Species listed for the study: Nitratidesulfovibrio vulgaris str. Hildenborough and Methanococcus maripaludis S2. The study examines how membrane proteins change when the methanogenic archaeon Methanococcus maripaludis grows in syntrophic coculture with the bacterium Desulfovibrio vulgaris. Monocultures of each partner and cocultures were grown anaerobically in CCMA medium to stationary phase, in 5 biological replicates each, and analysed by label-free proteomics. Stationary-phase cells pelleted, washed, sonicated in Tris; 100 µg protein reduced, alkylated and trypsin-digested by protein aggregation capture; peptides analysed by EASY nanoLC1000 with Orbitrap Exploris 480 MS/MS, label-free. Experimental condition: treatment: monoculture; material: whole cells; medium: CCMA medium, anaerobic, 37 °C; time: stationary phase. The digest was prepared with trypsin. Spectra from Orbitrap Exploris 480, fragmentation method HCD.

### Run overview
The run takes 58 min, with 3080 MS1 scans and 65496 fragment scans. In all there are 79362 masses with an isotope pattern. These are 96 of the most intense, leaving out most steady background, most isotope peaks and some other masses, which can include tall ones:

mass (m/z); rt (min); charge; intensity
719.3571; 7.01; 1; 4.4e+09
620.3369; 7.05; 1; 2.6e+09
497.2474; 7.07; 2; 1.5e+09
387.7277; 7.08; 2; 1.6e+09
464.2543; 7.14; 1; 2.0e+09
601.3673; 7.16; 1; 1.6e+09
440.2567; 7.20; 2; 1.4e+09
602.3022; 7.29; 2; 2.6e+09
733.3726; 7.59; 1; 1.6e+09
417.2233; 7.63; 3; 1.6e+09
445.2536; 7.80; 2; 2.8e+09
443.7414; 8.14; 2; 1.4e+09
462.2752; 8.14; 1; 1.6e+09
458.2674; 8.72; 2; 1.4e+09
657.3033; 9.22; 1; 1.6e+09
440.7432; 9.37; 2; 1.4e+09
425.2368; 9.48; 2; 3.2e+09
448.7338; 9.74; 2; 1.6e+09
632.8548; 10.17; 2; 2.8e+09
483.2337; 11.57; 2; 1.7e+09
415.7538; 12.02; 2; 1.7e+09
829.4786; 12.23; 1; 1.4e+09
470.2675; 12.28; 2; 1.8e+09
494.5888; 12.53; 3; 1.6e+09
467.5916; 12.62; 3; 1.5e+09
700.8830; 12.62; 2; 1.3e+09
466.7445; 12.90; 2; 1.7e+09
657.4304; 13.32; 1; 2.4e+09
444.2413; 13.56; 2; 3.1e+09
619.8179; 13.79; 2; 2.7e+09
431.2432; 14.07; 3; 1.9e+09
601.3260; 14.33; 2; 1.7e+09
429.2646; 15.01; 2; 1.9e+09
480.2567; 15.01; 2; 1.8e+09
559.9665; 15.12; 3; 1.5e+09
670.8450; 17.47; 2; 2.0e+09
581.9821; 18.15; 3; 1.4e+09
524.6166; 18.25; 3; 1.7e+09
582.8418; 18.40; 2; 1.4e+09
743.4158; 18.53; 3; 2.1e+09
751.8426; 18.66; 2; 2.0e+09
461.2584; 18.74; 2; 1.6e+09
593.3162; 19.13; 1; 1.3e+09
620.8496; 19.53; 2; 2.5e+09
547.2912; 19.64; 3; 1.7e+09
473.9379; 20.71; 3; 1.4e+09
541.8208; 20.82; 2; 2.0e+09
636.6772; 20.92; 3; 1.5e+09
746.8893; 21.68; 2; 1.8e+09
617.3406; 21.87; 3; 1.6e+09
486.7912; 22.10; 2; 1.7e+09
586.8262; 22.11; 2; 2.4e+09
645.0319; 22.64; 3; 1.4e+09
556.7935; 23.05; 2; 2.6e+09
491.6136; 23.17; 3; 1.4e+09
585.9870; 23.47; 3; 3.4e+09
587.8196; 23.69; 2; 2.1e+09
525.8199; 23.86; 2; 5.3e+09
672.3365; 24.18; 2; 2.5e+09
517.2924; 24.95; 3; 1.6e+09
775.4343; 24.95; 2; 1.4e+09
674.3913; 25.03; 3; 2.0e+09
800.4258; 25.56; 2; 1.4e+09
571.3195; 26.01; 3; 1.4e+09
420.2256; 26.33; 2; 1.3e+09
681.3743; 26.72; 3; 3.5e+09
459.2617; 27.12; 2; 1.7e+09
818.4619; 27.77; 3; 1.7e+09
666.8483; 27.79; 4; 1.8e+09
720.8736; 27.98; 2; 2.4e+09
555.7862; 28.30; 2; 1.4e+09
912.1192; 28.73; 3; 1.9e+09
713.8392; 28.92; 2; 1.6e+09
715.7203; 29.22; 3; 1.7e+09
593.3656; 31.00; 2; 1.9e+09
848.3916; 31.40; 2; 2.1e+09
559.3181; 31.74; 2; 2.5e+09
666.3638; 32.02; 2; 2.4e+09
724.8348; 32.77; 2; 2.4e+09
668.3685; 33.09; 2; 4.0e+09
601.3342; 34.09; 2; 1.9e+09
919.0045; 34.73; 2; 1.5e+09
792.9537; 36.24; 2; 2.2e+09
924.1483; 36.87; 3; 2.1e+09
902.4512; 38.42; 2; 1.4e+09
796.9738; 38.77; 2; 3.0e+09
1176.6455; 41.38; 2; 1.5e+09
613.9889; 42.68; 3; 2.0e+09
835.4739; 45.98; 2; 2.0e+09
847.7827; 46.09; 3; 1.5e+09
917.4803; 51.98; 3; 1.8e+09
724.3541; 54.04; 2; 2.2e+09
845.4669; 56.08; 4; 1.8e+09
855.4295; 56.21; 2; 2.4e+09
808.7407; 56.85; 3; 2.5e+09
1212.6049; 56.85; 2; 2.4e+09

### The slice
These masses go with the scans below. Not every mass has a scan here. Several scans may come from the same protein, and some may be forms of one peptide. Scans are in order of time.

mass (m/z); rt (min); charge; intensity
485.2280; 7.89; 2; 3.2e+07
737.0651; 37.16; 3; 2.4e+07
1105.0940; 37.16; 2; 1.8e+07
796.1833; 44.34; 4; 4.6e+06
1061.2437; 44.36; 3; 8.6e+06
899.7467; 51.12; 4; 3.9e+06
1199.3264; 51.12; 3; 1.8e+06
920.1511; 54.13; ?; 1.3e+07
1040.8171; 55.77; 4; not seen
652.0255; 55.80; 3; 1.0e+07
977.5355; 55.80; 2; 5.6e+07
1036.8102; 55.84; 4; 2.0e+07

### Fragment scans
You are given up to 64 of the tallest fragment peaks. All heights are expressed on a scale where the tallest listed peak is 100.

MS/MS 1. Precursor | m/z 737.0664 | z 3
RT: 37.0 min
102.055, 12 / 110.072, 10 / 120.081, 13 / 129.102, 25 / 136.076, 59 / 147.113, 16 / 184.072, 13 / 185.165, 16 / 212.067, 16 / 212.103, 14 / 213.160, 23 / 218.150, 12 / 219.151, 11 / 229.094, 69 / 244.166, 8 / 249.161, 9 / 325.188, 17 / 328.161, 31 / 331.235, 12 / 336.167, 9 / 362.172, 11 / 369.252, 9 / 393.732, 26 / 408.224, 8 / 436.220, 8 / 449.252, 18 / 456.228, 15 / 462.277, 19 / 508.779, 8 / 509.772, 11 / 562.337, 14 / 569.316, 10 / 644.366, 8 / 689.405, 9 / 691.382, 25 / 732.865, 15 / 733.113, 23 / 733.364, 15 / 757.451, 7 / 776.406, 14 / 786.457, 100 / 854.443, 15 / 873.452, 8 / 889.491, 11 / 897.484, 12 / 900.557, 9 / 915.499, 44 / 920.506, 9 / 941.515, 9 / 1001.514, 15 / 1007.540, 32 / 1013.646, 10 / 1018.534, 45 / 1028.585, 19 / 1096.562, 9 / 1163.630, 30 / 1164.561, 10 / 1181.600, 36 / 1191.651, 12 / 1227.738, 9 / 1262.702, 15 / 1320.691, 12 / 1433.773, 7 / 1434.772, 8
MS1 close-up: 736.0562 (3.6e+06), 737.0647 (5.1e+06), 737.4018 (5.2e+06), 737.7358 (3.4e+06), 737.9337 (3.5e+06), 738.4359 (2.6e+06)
Sequence: NNVPTHLIEYIEPNIMIAK
Estimated confidence: very high, 99%
Alternative assignments: none close
From: Phosphoribosylaminoimidazole-succinocarboxamide synthase (purC, Q6LZT3)
Assigned peaks: y1+ at 147.113, y2+ at 218.150, y3+ at 331.235, y4+ at 462.277, y6+ at 689.405, y7+ at 786.457, y7++ at 393.732, y8+ at 915.499, y9+ at 1028.585, y10+ at 1191.651, y11+ at 1320.691, y12+ at 1433.773, y16++ at 941.515, b2+ at 229.094, b3+ at 328.161, b7+ at 776.406, b8+ at 889.491, b9+ at 1018.534, b9++ at 509.772, b10+ at 1181.600, y1-H2O+ at 129.102, y8-H2O+ at 897.484, y8-H2O++ at 449.252, b2-NH3+ at 212.067, b9-NH3+ at 1001.514, b10-NH3+ at 1164.561, internal PN at 212.103, internal PNI at 325.188, internal PTH at 336.167, internal PNIM at 456.228, internal PTHLI at 562.337, internal PNIMI at 569.316, internal PTHLIE at 691.382, imm E at 102.055, imm H at 110.072, imm Y at 136.076, y12+ isotope at 1434.772
Probably co-isolated: VLVGVSYLGELTPK (2+), giving b2+ at 213.160, y2+ at 244.166, b4+ at 369.252, y6+ at 644.366, y7+ at 757.451, y8+ at 920.506, y9+ at 1007.540, y11+ at 1163.630, y12+ at 1262.702

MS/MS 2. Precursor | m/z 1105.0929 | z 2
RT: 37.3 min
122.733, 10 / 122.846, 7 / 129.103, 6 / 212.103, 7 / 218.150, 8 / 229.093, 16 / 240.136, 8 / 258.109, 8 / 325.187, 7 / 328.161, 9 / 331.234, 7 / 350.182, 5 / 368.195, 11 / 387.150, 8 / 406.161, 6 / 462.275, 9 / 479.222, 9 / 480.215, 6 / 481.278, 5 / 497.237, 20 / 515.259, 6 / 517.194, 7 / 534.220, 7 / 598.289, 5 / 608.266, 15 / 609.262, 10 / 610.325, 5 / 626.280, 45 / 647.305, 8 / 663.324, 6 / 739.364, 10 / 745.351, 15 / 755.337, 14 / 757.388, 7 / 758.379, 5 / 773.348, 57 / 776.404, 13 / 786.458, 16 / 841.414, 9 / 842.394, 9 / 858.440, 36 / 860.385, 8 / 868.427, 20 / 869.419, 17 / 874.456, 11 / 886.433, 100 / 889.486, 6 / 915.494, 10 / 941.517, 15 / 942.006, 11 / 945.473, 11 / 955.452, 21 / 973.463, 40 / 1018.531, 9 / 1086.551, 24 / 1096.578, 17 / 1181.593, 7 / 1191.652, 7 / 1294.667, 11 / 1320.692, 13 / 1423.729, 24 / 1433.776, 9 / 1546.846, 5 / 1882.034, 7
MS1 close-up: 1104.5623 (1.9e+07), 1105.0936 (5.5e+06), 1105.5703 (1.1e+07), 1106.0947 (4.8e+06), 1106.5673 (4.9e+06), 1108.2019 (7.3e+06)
Same neutral mass as scan 1, at another charge and at about the same time. The peaks in common include that scan's y3+, y4+, y7+, y8+, y10+, y11+, y12+ and y16++.
Sequence: NNVPTHLIEYIEPNIMIAK
Estimated confidence: very high, 99%
Alternative assignments: none close
From: Phosphoribosylaminoimidazole-succinocarboxamide synthase (purC, Q6LZT3)
Assigned peaks: y2+ at 218.150, y3+ at 331.234, y4+ at 462.275, y7+ at 786.458, y8+ at 915.494, y10+ at 1191.652, y11+ at 1320.692, y12+ at 1433.776, y13+ at 1546.846, y16+ at 1882.034, y16++ at 941.517, b2+ at 229.093, b3+ at 328.161, b6+ at 663.324, b7+ at 776.404, b8+ at 889.486, b9+ at 1018.531, b10+ at 1181.593, b11+ at 1294.667, b12+ at 1423.729, b15++ at 874.456, y1-H2O+ at 129.103, precursor-NH3++ at 1096.578, internal PNI at 325.187

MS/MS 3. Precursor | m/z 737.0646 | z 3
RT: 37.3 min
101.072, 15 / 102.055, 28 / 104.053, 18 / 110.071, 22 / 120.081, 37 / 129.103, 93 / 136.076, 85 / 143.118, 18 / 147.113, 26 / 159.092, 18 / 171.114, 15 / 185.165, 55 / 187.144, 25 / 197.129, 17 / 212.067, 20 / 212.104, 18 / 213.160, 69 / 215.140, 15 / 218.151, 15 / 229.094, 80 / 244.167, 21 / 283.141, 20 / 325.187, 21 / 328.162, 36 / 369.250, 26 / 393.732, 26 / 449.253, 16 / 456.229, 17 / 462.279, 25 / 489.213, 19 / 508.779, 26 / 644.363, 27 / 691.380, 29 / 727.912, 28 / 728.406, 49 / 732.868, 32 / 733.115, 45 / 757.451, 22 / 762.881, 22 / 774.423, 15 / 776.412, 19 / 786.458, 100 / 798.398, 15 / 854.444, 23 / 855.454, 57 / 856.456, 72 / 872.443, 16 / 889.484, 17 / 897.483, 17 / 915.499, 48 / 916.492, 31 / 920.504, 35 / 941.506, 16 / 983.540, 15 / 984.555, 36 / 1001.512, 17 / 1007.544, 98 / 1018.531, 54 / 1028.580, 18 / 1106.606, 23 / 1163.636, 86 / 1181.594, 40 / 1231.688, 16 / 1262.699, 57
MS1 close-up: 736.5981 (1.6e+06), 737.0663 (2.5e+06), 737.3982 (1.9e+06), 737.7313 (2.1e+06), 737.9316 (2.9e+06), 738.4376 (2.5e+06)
The same neutral mass as scan 2, in a different charge state and at about the same time. The peaks in common include that scan's b8+, b9+, b10+, y2+, y4+, y7+, y8+ and y16++.
Sequence: NNVPTHLIEYIEPNIMIAK
Estimated confidence: very high, 99%
Alternative assignments: none close
From: Phosphoribosylaminoimidazole-succinocarboxamide synthase (purC, Q6LZT3)
Assigned peaks: y1+ at 147.113, y2+ at 218.151, y4+ at 462.279, y7+ at 786.458, y7++ at 393.732, y8+ at 915.499, y9+ at 1028.580, y16++ at 941.506, b2+ at 229.094, b3+ at 328.162, b7+ at 776.412, b8+ at 889.484, b9+ at 1018.531, b10+ at 1181.594, y1-H2O+ at 129.103, y8-H2O+ at 897.483, y8-H2O++ at 449.253, b2-NH3+ at 212.067, b9-NH3+ at 1001.512, internal PNI at 325.187, internal PNIM at 456.229, internal PTHLIE at 691.380, imm E at 102.055, imm M at 104.053, imm H at 110.071, imm Y at 136.076
Probably co-isolated: VLVGVSYLGELTPK (2+), giving b2+ at 213.160, y2+ at 244.167, b4+ at 369.250, y6+ at 644.363, y7+ at 757.451, y8+ at 920.504, y9+ at 1007.544, y10+ at 1106.606, y11+ at 1163.636, b12+ at 1231.688, y12+ at 1262.699

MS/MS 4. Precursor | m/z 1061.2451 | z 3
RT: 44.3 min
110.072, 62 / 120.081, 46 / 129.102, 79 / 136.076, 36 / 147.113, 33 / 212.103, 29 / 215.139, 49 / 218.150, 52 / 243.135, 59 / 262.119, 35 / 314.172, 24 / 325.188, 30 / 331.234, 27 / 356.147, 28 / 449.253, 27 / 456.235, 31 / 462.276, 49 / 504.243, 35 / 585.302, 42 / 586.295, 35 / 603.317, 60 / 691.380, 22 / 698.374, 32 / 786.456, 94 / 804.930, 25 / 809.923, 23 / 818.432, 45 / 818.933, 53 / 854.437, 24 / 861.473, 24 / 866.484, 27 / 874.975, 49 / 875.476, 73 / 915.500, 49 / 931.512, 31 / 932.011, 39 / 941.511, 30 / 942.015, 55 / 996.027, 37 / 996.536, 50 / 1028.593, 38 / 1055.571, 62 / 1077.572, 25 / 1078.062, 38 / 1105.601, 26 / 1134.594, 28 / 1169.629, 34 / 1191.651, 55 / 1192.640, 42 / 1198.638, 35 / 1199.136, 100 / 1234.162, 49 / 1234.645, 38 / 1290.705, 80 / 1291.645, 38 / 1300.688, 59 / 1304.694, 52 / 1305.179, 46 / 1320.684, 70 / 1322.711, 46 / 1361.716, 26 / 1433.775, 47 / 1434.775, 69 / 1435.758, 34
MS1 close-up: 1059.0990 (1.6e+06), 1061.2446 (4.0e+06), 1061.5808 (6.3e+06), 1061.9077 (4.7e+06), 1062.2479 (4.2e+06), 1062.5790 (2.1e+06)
Compared with scan 1, the neutral mass is about 972.54 Da heavier. Shared peaks include scan 1's y4+, y7+, y8+, y9+, y10+, y11+, y12+ and y16++. Moved by the same mass, divided by the ion's charge: scan 1's b3+ to 1300.688 (b11+ here), b9++ to 996.027 (b17++ here).
Sequence: ELFNVLEKNNVPTHLIEYIEPNIMIAK
Estimated confidence: very high, 99%
Alternative assignments: none close
From: Phosphoribosylaminoimidazole-succinocarboxamide synthase (purC, Q6LZT3)
Assigned peaks: y1+ at 147.113, y2+ at 218.150, y3+ at 331.234, y4+ at 462.276, y7+ at 786.456, y8+ at 915.500, y9+ at 1028.593, y10+ at 1191.651, y11+ at 1320.684, y12+ at 1433.775, y16++ at 941.511, b2+ at 243.135, b4+ at 504.243, b5+ at 603.317, b11+ at 1300.688, b14++ at 818.432, b15++ at 874.975, b16++ at 931.512, b17++ at 996.027, b18++ at 1077.572, b20++ at 1198.638, y1-H2O+ at 129.102, y8-H2O++ at 449.253, b5-H2O+ at 585.302, b5-NH3+ at 586.295, b14-NH3++ at 809.923, a2+ at 215.139, precursor-NH3+++ at 1055.571, internal PN at 212.103, internal FN at 262.119, internal PNI at 325.188, internal PTHLIE at 691.380, imm H at 110.072, imm F at 120.081, imm Y at 136.076, b14++ isotope at 818.933, b15++ isotope at 875.476, b16++ isotope at 932.011, y16++ isotope at 942.015, b17++ isotope at 996.536, y12+ isotope at 1434.775

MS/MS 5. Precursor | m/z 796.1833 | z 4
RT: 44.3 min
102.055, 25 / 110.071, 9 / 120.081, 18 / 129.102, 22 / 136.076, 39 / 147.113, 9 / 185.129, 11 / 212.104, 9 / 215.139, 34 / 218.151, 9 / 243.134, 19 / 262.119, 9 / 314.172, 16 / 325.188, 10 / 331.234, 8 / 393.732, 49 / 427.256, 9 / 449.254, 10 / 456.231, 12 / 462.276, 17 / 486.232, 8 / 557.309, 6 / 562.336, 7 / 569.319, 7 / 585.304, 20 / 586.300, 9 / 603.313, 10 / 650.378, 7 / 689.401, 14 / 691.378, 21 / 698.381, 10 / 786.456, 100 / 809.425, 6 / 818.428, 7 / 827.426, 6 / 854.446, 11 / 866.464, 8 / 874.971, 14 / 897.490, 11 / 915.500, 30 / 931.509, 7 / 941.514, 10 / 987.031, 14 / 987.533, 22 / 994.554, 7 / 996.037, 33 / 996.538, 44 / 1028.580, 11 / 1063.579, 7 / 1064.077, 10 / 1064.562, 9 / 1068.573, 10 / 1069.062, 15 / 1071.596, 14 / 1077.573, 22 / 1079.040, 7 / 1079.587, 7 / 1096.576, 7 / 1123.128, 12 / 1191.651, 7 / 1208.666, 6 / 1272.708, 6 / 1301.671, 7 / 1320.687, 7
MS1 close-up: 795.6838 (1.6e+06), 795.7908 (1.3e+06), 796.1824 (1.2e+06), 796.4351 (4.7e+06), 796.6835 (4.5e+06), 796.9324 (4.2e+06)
Same neutral mass as scan 4, at another charge and at about the same time. The peaks in common include scan 4's y3+, y4+, y7+, y8+, y9+, y10+, y11+ and y16++.
Sequence: ELFNVLEKNNVPTHLIEYIEPNIMIAK
Estimated confidence: very high, 99%
Alternative assignments: none close
From: Phosphoribosylaminoimidazole-succinocarboxamide synthase (purC, Q6LZT3)
Assigned peaks: y1+ at 147.113, y2+ at 218.151, y3+ at 331.234, y4+ at 462.276, y6+ at 689.401, y7+ at 786.456, y7++ at 393.732, y8+ at 915.500, y9+ at 1028.580, y10+ at 1191.651, y11+ at 1320.687, y16++ at 941.514, b2+ at 243.134, b5+ at 603.313, b14++ at 818.428, b15++ at 874.971, b16++ at 931.509, b17++ at 996.037, b18++ at 1077.573, y1-H2O+ at 129.102, y8-H2O+ at 897.490, y8-H2O++ at 449.254, y19-NH3++ at 1096.576, b4-H2O+ at 486.232, b5-H2O+ at 585.304, b6-H2O+ at 698.381, b7-H2O+ at 827.426, b14-H2O++ at 809.425, b15-NH3++ at 866.464, b17-H2O++ at 987.031, b17-NH3++ at 987.533, b18-H2O++ at 1068.573, b18-NH3++ at 1069.062, a1+ at 102.055, a2+ at 215.139, internal IA at 185.129, internal PN at 212.104, internal FN at 262.119, internal PNI at 325.188, internal PNIM at 456.231, internal PTHLI at 562.336, internal PTHLIE at 691.378, imm H at 110.071, imm F at 120.081, imm Y at 136.076, b17++ isotope at 996.538

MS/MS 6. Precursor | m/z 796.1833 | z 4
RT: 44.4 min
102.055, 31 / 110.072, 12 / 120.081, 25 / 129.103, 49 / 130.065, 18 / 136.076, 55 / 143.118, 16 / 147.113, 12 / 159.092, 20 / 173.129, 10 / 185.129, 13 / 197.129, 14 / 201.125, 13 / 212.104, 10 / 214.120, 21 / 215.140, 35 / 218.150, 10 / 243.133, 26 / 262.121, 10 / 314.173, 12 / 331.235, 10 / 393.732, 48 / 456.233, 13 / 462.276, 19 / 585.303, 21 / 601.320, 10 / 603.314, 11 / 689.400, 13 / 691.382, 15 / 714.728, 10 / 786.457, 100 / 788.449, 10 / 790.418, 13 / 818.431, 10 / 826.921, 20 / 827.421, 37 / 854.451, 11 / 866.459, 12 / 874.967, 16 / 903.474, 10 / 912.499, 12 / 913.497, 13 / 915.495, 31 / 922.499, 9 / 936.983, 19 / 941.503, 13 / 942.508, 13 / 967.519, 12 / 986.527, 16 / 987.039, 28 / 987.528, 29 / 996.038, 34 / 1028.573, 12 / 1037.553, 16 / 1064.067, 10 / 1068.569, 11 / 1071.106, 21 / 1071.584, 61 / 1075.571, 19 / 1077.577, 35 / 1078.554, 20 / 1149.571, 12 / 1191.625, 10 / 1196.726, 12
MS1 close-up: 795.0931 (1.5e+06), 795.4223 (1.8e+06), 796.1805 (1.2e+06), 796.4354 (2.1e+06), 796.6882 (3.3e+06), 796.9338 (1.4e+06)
Same precursor as scan 5 and at about the same time. Recurring here: scan 5's y4+, y6+, y7+, y7++, y8+, y9+, y10+ and y16++.
Sequence: ELFNVLEKNNVPTHLIEYIEPNIMIAK
Estimated confidence: very high, 99%
Alternative assignments: none close
From: Phosphoribosylaminoimidazole-succinocarboxamide synthase (purC, Q6LZT3)
Assigned peaks: y1+ at 147.113, y2+ at 218.150, y3+ at 331.235, y4+ at 462.276, y6+ at 689.400, y7+ at 786.457, y7++ at 393.732, y8+ at 915.495, y9+ at 1028.573, y10+ at 1191.625, y16++ at 941.503, b2+ at 243.133, b5+ at 603.314, b10++ at 601.320, b14++ at 818.431, b15++ at 874.967, b17++ at 996.038, b18++ at 1077.577, y1-H2O+ at 129.103, y2-NH3+ at 201.125, b5-H2O+ at 585.303, b7-H2O+ at 827.421, b15-NH3++ at 866.459, b16-H2O++ at 922.499, b17-H2O++ at 987.039, b17-NH3++ at 987.528, b18-H2O++ at 1068.569, a1+ at 102.055, a2+ at 215.140, internal IA at 185.129, internal VP at 197.129, internal PN at 212.104, internal NV at 214.120, internal FN at 262.121, internal PTHLIE at 691.382, imm H at 110.072, imm F at 120.081, imm Y at 136.076

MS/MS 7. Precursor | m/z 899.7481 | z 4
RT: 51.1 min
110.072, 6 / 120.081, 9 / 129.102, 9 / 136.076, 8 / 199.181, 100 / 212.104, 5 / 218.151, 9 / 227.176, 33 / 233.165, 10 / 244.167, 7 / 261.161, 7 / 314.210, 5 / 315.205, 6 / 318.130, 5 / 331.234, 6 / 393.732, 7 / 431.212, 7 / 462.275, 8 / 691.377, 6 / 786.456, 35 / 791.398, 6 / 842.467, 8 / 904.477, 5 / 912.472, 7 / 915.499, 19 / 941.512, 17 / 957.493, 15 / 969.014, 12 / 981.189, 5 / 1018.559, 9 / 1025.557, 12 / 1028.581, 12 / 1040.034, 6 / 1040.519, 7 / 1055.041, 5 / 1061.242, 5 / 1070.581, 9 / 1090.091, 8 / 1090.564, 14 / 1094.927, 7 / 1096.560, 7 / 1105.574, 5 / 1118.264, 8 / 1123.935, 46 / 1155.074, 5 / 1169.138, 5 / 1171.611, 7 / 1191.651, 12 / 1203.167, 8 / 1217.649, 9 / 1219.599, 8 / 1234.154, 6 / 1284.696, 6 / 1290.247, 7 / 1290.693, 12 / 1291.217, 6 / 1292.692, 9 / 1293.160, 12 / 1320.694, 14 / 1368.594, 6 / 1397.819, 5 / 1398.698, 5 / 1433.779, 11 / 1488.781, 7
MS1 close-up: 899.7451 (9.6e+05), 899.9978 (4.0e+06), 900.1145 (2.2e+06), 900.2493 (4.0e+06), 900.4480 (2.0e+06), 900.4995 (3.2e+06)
Against scan 4, the neutral mass is about 414.25 Da heavier. Recurring here: scan 4's y4+, y7+, y8+, y9+, y10+, y11+, y12+ and y16++. Moved by the same mass, divided by the ion's charge: scan 4's b14++ to 1025.557 (b18++ here), b17++ to 1203.167 (b21++ here), b18++ to 1284.696 (b22++ here).
Sequence: LISTELFNVLEKNNVPTHLIEYIEPNIMIAK
Estimated confidence: very high, 99%
Alternative assignments: none close
From: Phosphoribosylaminoimidazole-succinocarboxamide synthase (purC, Q6LZT3)
Assigned peaks: y2+ at 218.151, y3+ at 331.234, y4+ at 462.275, y7+ at 786.456, y7++ at 393.732, y8+ at 915.499, y9+ at 1028.581, y10+ at 1191.651, y11+ at 1320.694, y12+ at 1433.779, y14++ at 842.467, y16++ at 941.512, y20++ at 1169.138, y27+++ at 1061.242, y28+++ at 1094.927, y29+++ at 1123.935, b2+ at 227.176, b3+ at 314.210, b18++ at 1025.557, b21++ at 1203.167, b22++ at 1284.696, y1-H2O+ at 129.102, a2+ at 199.181, internal PN at 212.104, internal LF-CO at 233.165, internal LF at 261.161, internal STE at 318.130, internal ISTE at 431.212, internal PTHLIE at 691.377, imm H at 110.072, imm F at 120.081, imm Y at 136.076

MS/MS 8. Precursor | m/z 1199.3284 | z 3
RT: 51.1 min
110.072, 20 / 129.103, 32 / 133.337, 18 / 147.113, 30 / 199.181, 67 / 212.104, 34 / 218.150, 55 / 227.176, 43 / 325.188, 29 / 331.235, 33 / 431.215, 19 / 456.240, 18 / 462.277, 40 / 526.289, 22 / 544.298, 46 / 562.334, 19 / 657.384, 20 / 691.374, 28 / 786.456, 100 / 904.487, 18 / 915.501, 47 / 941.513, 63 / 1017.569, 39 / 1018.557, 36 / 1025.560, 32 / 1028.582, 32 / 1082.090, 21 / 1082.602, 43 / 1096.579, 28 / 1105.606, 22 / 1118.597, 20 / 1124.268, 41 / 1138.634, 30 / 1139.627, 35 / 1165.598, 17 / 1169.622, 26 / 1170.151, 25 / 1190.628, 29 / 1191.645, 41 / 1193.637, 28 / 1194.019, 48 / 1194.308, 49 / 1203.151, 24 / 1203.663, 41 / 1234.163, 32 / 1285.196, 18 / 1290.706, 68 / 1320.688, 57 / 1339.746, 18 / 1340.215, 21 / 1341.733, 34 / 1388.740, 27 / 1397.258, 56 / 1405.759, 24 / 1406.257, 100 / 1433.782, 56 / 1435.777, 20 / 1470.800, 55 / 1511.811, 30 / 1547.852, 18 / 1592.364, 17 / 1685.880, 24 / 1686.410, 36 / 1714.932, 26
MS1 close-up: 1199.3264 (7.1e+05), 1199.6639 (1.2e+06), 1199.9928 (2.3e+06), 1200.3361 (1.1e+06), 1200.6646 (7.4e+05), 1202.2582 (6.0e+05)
Same neutral mass as scan 7, in a different charge state and at about the same time. Recurring here: scan 7's y4+, y7+, y8+, y9+, y10+, y11+, y12+ and y16++.
Sequence: LISTELFNVLEKNNVPTHLIEYIEPNIMIAK
Estimated confidence: very high, 99%
Alternative assignments: none close
From: Phosphoribosylaminoimidazole-succinocarboxamide synthase (purC, Q6LZT3)
Assigned peaks: y1+ at 147.113, y2+ at 218.150, y3+ at 331.235, y4+ at 462.277, y7+ at 786.456, y8+ at 915.501, y9+ at 1028.582, y10+ at 1191.645, y11+ at 1320.688, y12+ at 1433.782, y16++ at 941.513, y23++ at 1339.746, b2+ at 227.176, b5+ at 544.298, b6+ at 657.384, b9+ at 1017.569, b15+ at 1714.932, b18++ at 1025.560, b19++ at 1082.090, b20++ at 1138.634, b21++ at 1203.151, b24++ at 1405.759, y1-H2O+ at 129.103, y19-NH3++ at 1096.579, b5-H2O+ at 526.289, b24-NH3++ at 1397.258, a2+ at 199.181, precursor-NH3+++ at 1193.637, internal PN at 212.104, internal PNI at 325.188, internal ISTE at 431.215, internal PTHLI at 562.334, imm H at 110.072, b21++ isotope at 1203.663

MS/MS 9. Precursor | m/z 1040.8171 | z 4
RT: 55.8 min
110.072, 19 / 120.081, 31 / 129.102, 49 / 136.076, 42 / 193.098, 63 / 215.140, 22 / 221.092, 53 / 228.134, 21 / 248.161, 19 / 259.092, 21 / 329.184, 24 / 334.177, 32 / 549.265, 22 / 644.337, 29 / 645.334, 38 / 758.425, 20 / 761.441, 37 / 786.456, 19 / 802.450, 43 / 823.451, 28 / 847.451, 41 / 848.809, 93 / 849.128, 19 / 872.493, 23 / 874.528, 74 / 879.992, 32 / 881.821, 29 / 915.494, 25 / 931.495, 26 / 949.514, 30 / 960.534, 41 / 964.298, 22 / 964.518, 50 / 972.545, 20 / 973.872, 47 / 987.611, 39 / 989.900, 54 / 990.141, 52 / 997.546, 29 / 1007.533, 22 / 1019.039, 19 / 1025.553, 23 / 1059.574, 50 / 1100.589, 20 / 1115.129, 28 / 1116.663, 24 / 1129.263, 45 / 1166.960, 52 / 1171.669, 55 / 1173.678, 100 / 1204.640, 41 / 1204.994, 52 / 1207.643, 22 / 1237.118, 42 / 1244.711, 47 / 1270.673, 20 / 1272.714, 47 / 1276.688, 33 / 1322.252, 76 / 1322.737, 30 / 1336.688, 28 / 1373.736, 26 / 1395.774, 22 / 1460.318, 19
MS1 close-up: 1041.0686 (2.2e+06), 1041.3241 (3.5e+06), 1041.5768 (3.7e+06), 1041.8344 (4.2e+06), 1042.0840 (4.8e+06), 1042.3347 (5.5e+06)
Sequence: GYLNTLISTELFNVLEKNNVPTHLIEYIEPNIM[Oxidation]IAK
Estimated confidence: high, 90%
Alternative assignments: none close
From: Phosphoribosylaminoimidazole-succinocarboxamide synthase (purC, Q6LZT3)
Assigned peaks: y7+ at 802.450, y8+ at 931.495, y10+ at 1207.643, y11+ at 1336.688, y16++ at 949.514, y29+++ at 1129.263, y30+++ at 1166.960, b2+ at 221.092, b3+ at 334.177, b5+ at 549.265, b18++ at 1025.553, y1-H2O+ at 129.102, b6-H2O+ at 644.337, b6-NH3+ at 645.334, a2+ at 193.098, internal LNT at 329.184, imm H at 110.072, imm F at 120.081, imm Y at 136.076

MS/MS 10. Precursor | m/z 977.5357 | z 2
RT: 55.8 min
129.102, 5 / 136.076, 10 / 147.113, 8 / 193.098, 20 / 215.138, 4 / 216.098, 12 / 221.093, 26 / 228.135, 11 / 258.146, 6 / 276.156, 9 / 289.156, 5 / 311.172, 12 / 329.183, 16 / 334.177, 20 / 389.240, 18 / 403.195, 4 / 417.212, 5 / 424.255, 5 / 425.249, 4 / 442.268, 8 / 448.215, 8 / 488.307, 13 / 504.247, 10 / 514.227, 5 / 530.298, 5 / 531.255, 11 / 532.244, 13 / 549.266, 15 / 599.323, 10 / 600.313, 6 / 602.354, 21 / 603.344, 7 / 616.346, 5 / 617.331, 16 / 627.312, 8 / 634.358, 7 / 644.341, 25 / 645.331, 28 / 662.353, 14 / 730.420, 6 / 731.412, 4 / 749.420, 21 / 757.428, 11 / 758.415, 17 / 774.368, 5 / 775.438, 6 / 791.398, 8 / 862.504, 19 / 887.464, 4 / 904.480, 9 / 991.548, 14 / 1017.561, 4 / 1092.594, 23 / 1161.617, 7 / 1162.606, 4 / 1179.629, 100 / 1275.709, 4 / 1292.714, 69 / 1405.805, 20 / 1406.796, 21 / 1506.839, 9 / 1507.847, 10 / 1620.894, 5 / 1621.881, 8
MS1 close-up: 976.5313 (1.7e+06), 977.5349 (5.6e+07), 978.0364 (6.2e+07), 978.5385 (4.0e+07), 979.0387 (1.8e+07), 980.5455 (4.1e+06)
Compared with scan 9, this peptide measures about 2206.18 Da lighter. The peaks in common include scan 9's b2+, b3+ and b5+.
Sequence: GYLNTLISTELFNVLEK
Estimated confidence: very high, 99%
Alternative assignments: none close
From: Phosphoribosylaminoimidazole-succinocarboxamide synthase (purC, Q6LZT3)
Assigned peaks: y1+ at 147.113, y2+ at 276.156, y3+ at 389.240, y4+ at 488.307, y5+ at 602.354, y6+ at 749.420, y7+ at 862.504, y8+ at 991.548, y9+ at 1092.594, y10+ at 1179.629, y11+ at 1292.714, y12+ at 1405.805, y13+ at 1506.839, y14+ at 1620.894, b2+ at 221.093, b3+ at 334.177, b4+ at 448.215, b5+ at 549.266, b6+ at 662.353, b7+ at 775.438, y1-H2O+ at 129.102, y2-H2O+ at 258.146, y6-H2O+ at 731.412, y10-H2O+ at 1161.617, y10-NH3+ at 1162.606, b5-H2O+ at 531.255, b5-NH3+ at 532.244, b6-H2O+ at 644.341, b6-NH3+ at 645.331, b7-H2O+ at 757.428, b7-NH3+ at 758.415, a2+ at 193.098, a6+ at 634.358, internal TL at 215.138, internal NT at 216.098, internal LN at 228.135, internal LNT-H2O at 311.172, internal LNT at 329.183, internal LNTL at 442.268, internal ELFN at 504.247, imm Y at 136.076, y12+ isotope at 1406.796, y13+ isotope at 1507.847

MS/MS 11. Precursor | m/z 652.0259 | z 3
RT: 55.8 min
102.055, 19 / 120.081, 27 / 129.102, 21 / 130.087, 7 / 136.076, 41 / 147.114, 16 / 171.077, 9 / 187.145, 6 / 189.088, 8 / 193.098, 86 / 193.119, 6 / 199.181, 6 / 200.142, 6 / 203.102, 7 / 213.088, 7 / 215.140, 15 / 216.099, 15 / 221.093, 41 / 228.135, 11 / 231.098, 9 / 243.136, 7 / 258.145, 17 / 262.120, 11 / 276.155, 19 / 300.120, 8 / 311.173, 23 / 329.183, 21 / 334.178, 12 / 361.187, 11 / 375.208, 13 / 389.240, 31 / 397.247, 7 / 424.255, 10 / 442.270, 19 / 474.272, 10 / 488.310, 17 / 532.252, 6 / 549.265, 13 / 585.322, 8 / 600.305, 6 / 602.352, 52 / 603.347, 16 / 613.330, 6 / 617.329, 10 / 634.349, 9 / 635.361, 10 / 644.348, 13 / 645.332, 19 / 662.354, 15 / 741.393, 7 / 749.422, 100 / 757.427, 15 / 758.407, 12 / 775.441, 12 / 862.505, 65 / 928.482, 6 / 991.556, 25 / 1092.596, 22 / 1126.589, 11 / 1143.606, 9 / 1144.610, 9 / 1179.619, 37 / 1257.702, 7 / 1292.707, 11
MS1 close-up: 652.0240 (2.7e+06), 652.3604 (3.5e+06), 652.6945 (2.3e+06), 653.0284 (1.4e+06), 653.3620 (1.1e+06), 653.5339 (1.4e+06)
The same neutral mass as scan 10, at another charge and at about the same time. Shared peaks include scan 10's y4+, y5+, y6+, y7+, y8+, y9+, y10+ and y11+.
Sequence: GYLNTLISTELFNVLEK
Estimated confidence: very high, 99%
Alternative assignments: none close
From: Phosphoribosylaminoimidazole-succinocarboxamide synthase (purC, Q6LZT3)
Assigned peaks: y1+ at 147.114, y2+ at 276.155, y3+ at 389.240, y4+ at 488.310, y5+ at 602.352, y6+ at 749.422, y6++ at 375.208, y7+ at 862.505, y8+ at 991.556, y9+ at 1092.596, y10+ at 1179.619, y11+ at 1292.707, b2+ at 221.093, b3+ at 334.178, b5+ at 549.265, b6+ at 662.354, b7+ at 775.441, y1-H2O+ at 129.102, y1-NH3+ at 130.087, y2-H2O+ at 258.145, y5-NH3+ at 585.322, b6-H2O+ at 644.348, b6-NH3+ at 645.332, b7-H2O+ at 757.427, b7-NH3+ at 758.407, a2+ at 193.098, internal ST-H2O at 171.077, internal TL-CO at 187.145, internal ST at 189.088, internal LN-CO at 200.142, internal TE-CO at 203.102, internal TE-H2O at 213.088, internal TL at 215.140, internal NT at 216.099, internal LN at 228.135, internal TE at 231.098, internal EL at 243.136, internal FN at 262.120, internal LNT-H2O at 311.173, internal LNT at 329.183, internal FNV at 361.187, internal LNTL at 442.270, internal LFNV at 474.272, imm E at 102.055, imm F at 120.081, imm Y at 136.076

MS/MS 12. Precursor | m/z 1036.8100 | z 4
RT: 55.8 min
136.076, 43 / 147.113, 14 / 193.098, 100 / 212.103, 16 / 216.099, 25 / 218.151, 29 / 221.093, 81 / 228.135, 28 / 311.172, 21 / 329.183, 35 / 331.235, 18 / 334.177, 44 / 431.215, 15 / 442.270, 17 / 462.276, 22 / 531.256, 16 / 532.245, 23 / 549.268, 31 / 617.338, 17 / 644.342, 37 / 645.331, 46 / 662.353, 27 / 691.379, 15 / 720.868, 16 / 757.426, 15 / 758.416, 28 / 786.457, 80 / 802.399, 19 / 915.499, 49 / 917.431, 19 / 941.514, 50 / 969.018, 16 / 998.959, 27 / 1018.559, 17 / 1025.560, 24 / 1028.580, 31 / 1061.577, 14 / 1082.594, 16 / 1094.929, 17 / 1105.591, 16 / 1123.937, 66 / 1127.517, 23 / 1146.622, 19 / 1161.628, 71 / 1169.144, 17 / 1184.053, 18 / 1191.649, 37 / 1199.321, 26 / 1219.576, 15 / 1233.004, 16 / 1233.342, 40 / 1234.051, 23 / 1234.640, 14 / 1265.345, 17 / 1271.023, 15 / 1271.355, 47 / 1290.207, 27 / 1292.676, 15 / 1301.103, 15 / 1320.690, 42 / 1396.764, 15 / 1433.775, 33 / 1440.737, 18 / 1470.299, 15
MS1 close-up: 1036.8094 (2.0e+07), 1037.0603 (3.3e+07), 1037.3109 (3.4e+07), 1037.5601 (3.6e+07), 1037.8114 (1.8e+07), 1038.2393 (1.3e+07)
Against scan 9, the neutral mass is about 16.03 Da lighter. Recurring here: scan 9's b2+, b3+ and b5+. Shifted by that mass, divided by the ion's charge: that scan's y16++ to 941.514, y29+++ to 1123.937, y30+++ to 1161.628.
Sequence: GYLNTLISTELFNVLEKNNVPTHLIEYIEPNIMIAK
Estimated confidence: very high, 99%
Alternative assignments: none close
From: Phosphoribosylaminoimidazole-succinocarboxamide synthase (purC, Q6LZT3)
Assigned peaks: y1+ at 147.113, y2+ at 218.151, y3+ at 331.235, y4+ at 462.276, y7+ at 786.457, y8+ at 915.499, y9+ at 1028.580, y10+ at 1191.649, y11+ at 1320.690, y12+ at 1433.775, y16++ at 941.514, y20++ at 1169.144, y22++ at 1290.207, y24++ at 1396.764, y25++ at 1470.299, y28+++ at 1094.929, y29+++ at 1123.937, y30+++ at 1161.628, y31+++ at 1199.321, y32+++ at 1233.004, y33+++ at 1271.023, b2+ at 221.093, b3+ at 334.177, b5+ at 549.268, b6+ at 662.353, b5-H2O+ at 531.256, b5-NH3+ at 532.245, b6-H2O+ at 644.342, b6-NH3+ at 645.331, b7-H2O+ at 757.426, b7-NH3+ at 758.416, a2+ at 193.098, internal PN at 212.103, internal NT at 216.099, internal LN at 228.135, internal NVP at 311.172, internal LNT at 329.183, internal ISTE at 431.215, internal LNTL at 442.270, internal PTHLIE at 691.379, imm Y at 136.076, y32+++ isotope at 1233.342, y33+++ isotope at 1271.355

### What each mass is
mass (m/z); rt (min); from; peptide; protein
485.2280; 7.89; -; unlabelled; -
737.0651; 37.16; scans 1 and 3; NNVPTHLIEYIEPNIMIAK; purC
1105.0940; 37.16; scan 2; NNVPTHLIEYIEPNIMIAK; purC
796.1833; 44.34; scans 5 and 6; ELFNVLEKNNVPTHLIEYIEPNIMIAK; purC
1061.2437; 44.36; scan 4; ELFNVLEKNNVPTHLIEYIEPNIMIAK; purC
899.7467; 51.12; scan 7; LISTELFNVLEKNNVPTHLIEYIEPNIMIAK; purC
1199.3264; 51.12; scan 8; LISTELFNVLEKNNVPTHLIEYIEPNIMIAK; purC
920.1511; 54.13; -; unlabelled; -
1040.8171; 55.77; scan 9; GYLNTLISTELFNVLEKNNVPTHLIEYIEPNIM[Oxidation]IAK; purC
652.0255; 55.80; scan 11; GYLNTLISTELFNVLEK; purC
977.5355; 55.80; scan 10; GYLNTLISTELFNVLEK; purC
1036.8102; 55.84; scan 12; GYLNTLISTELFNVLEKNNVPTHLIEYIEPNIMIAK; purC

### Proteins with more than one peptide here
- Scans 1, 2, 3, 4, 5, 6, 7, 8, 9, 10, 11 and 12: 5 peptides of Phosphoribosylaminoimidazole-succinocarboxamide synthase (purC, Q6LZT3). These scans cover residues 56-91 of its 246 residues.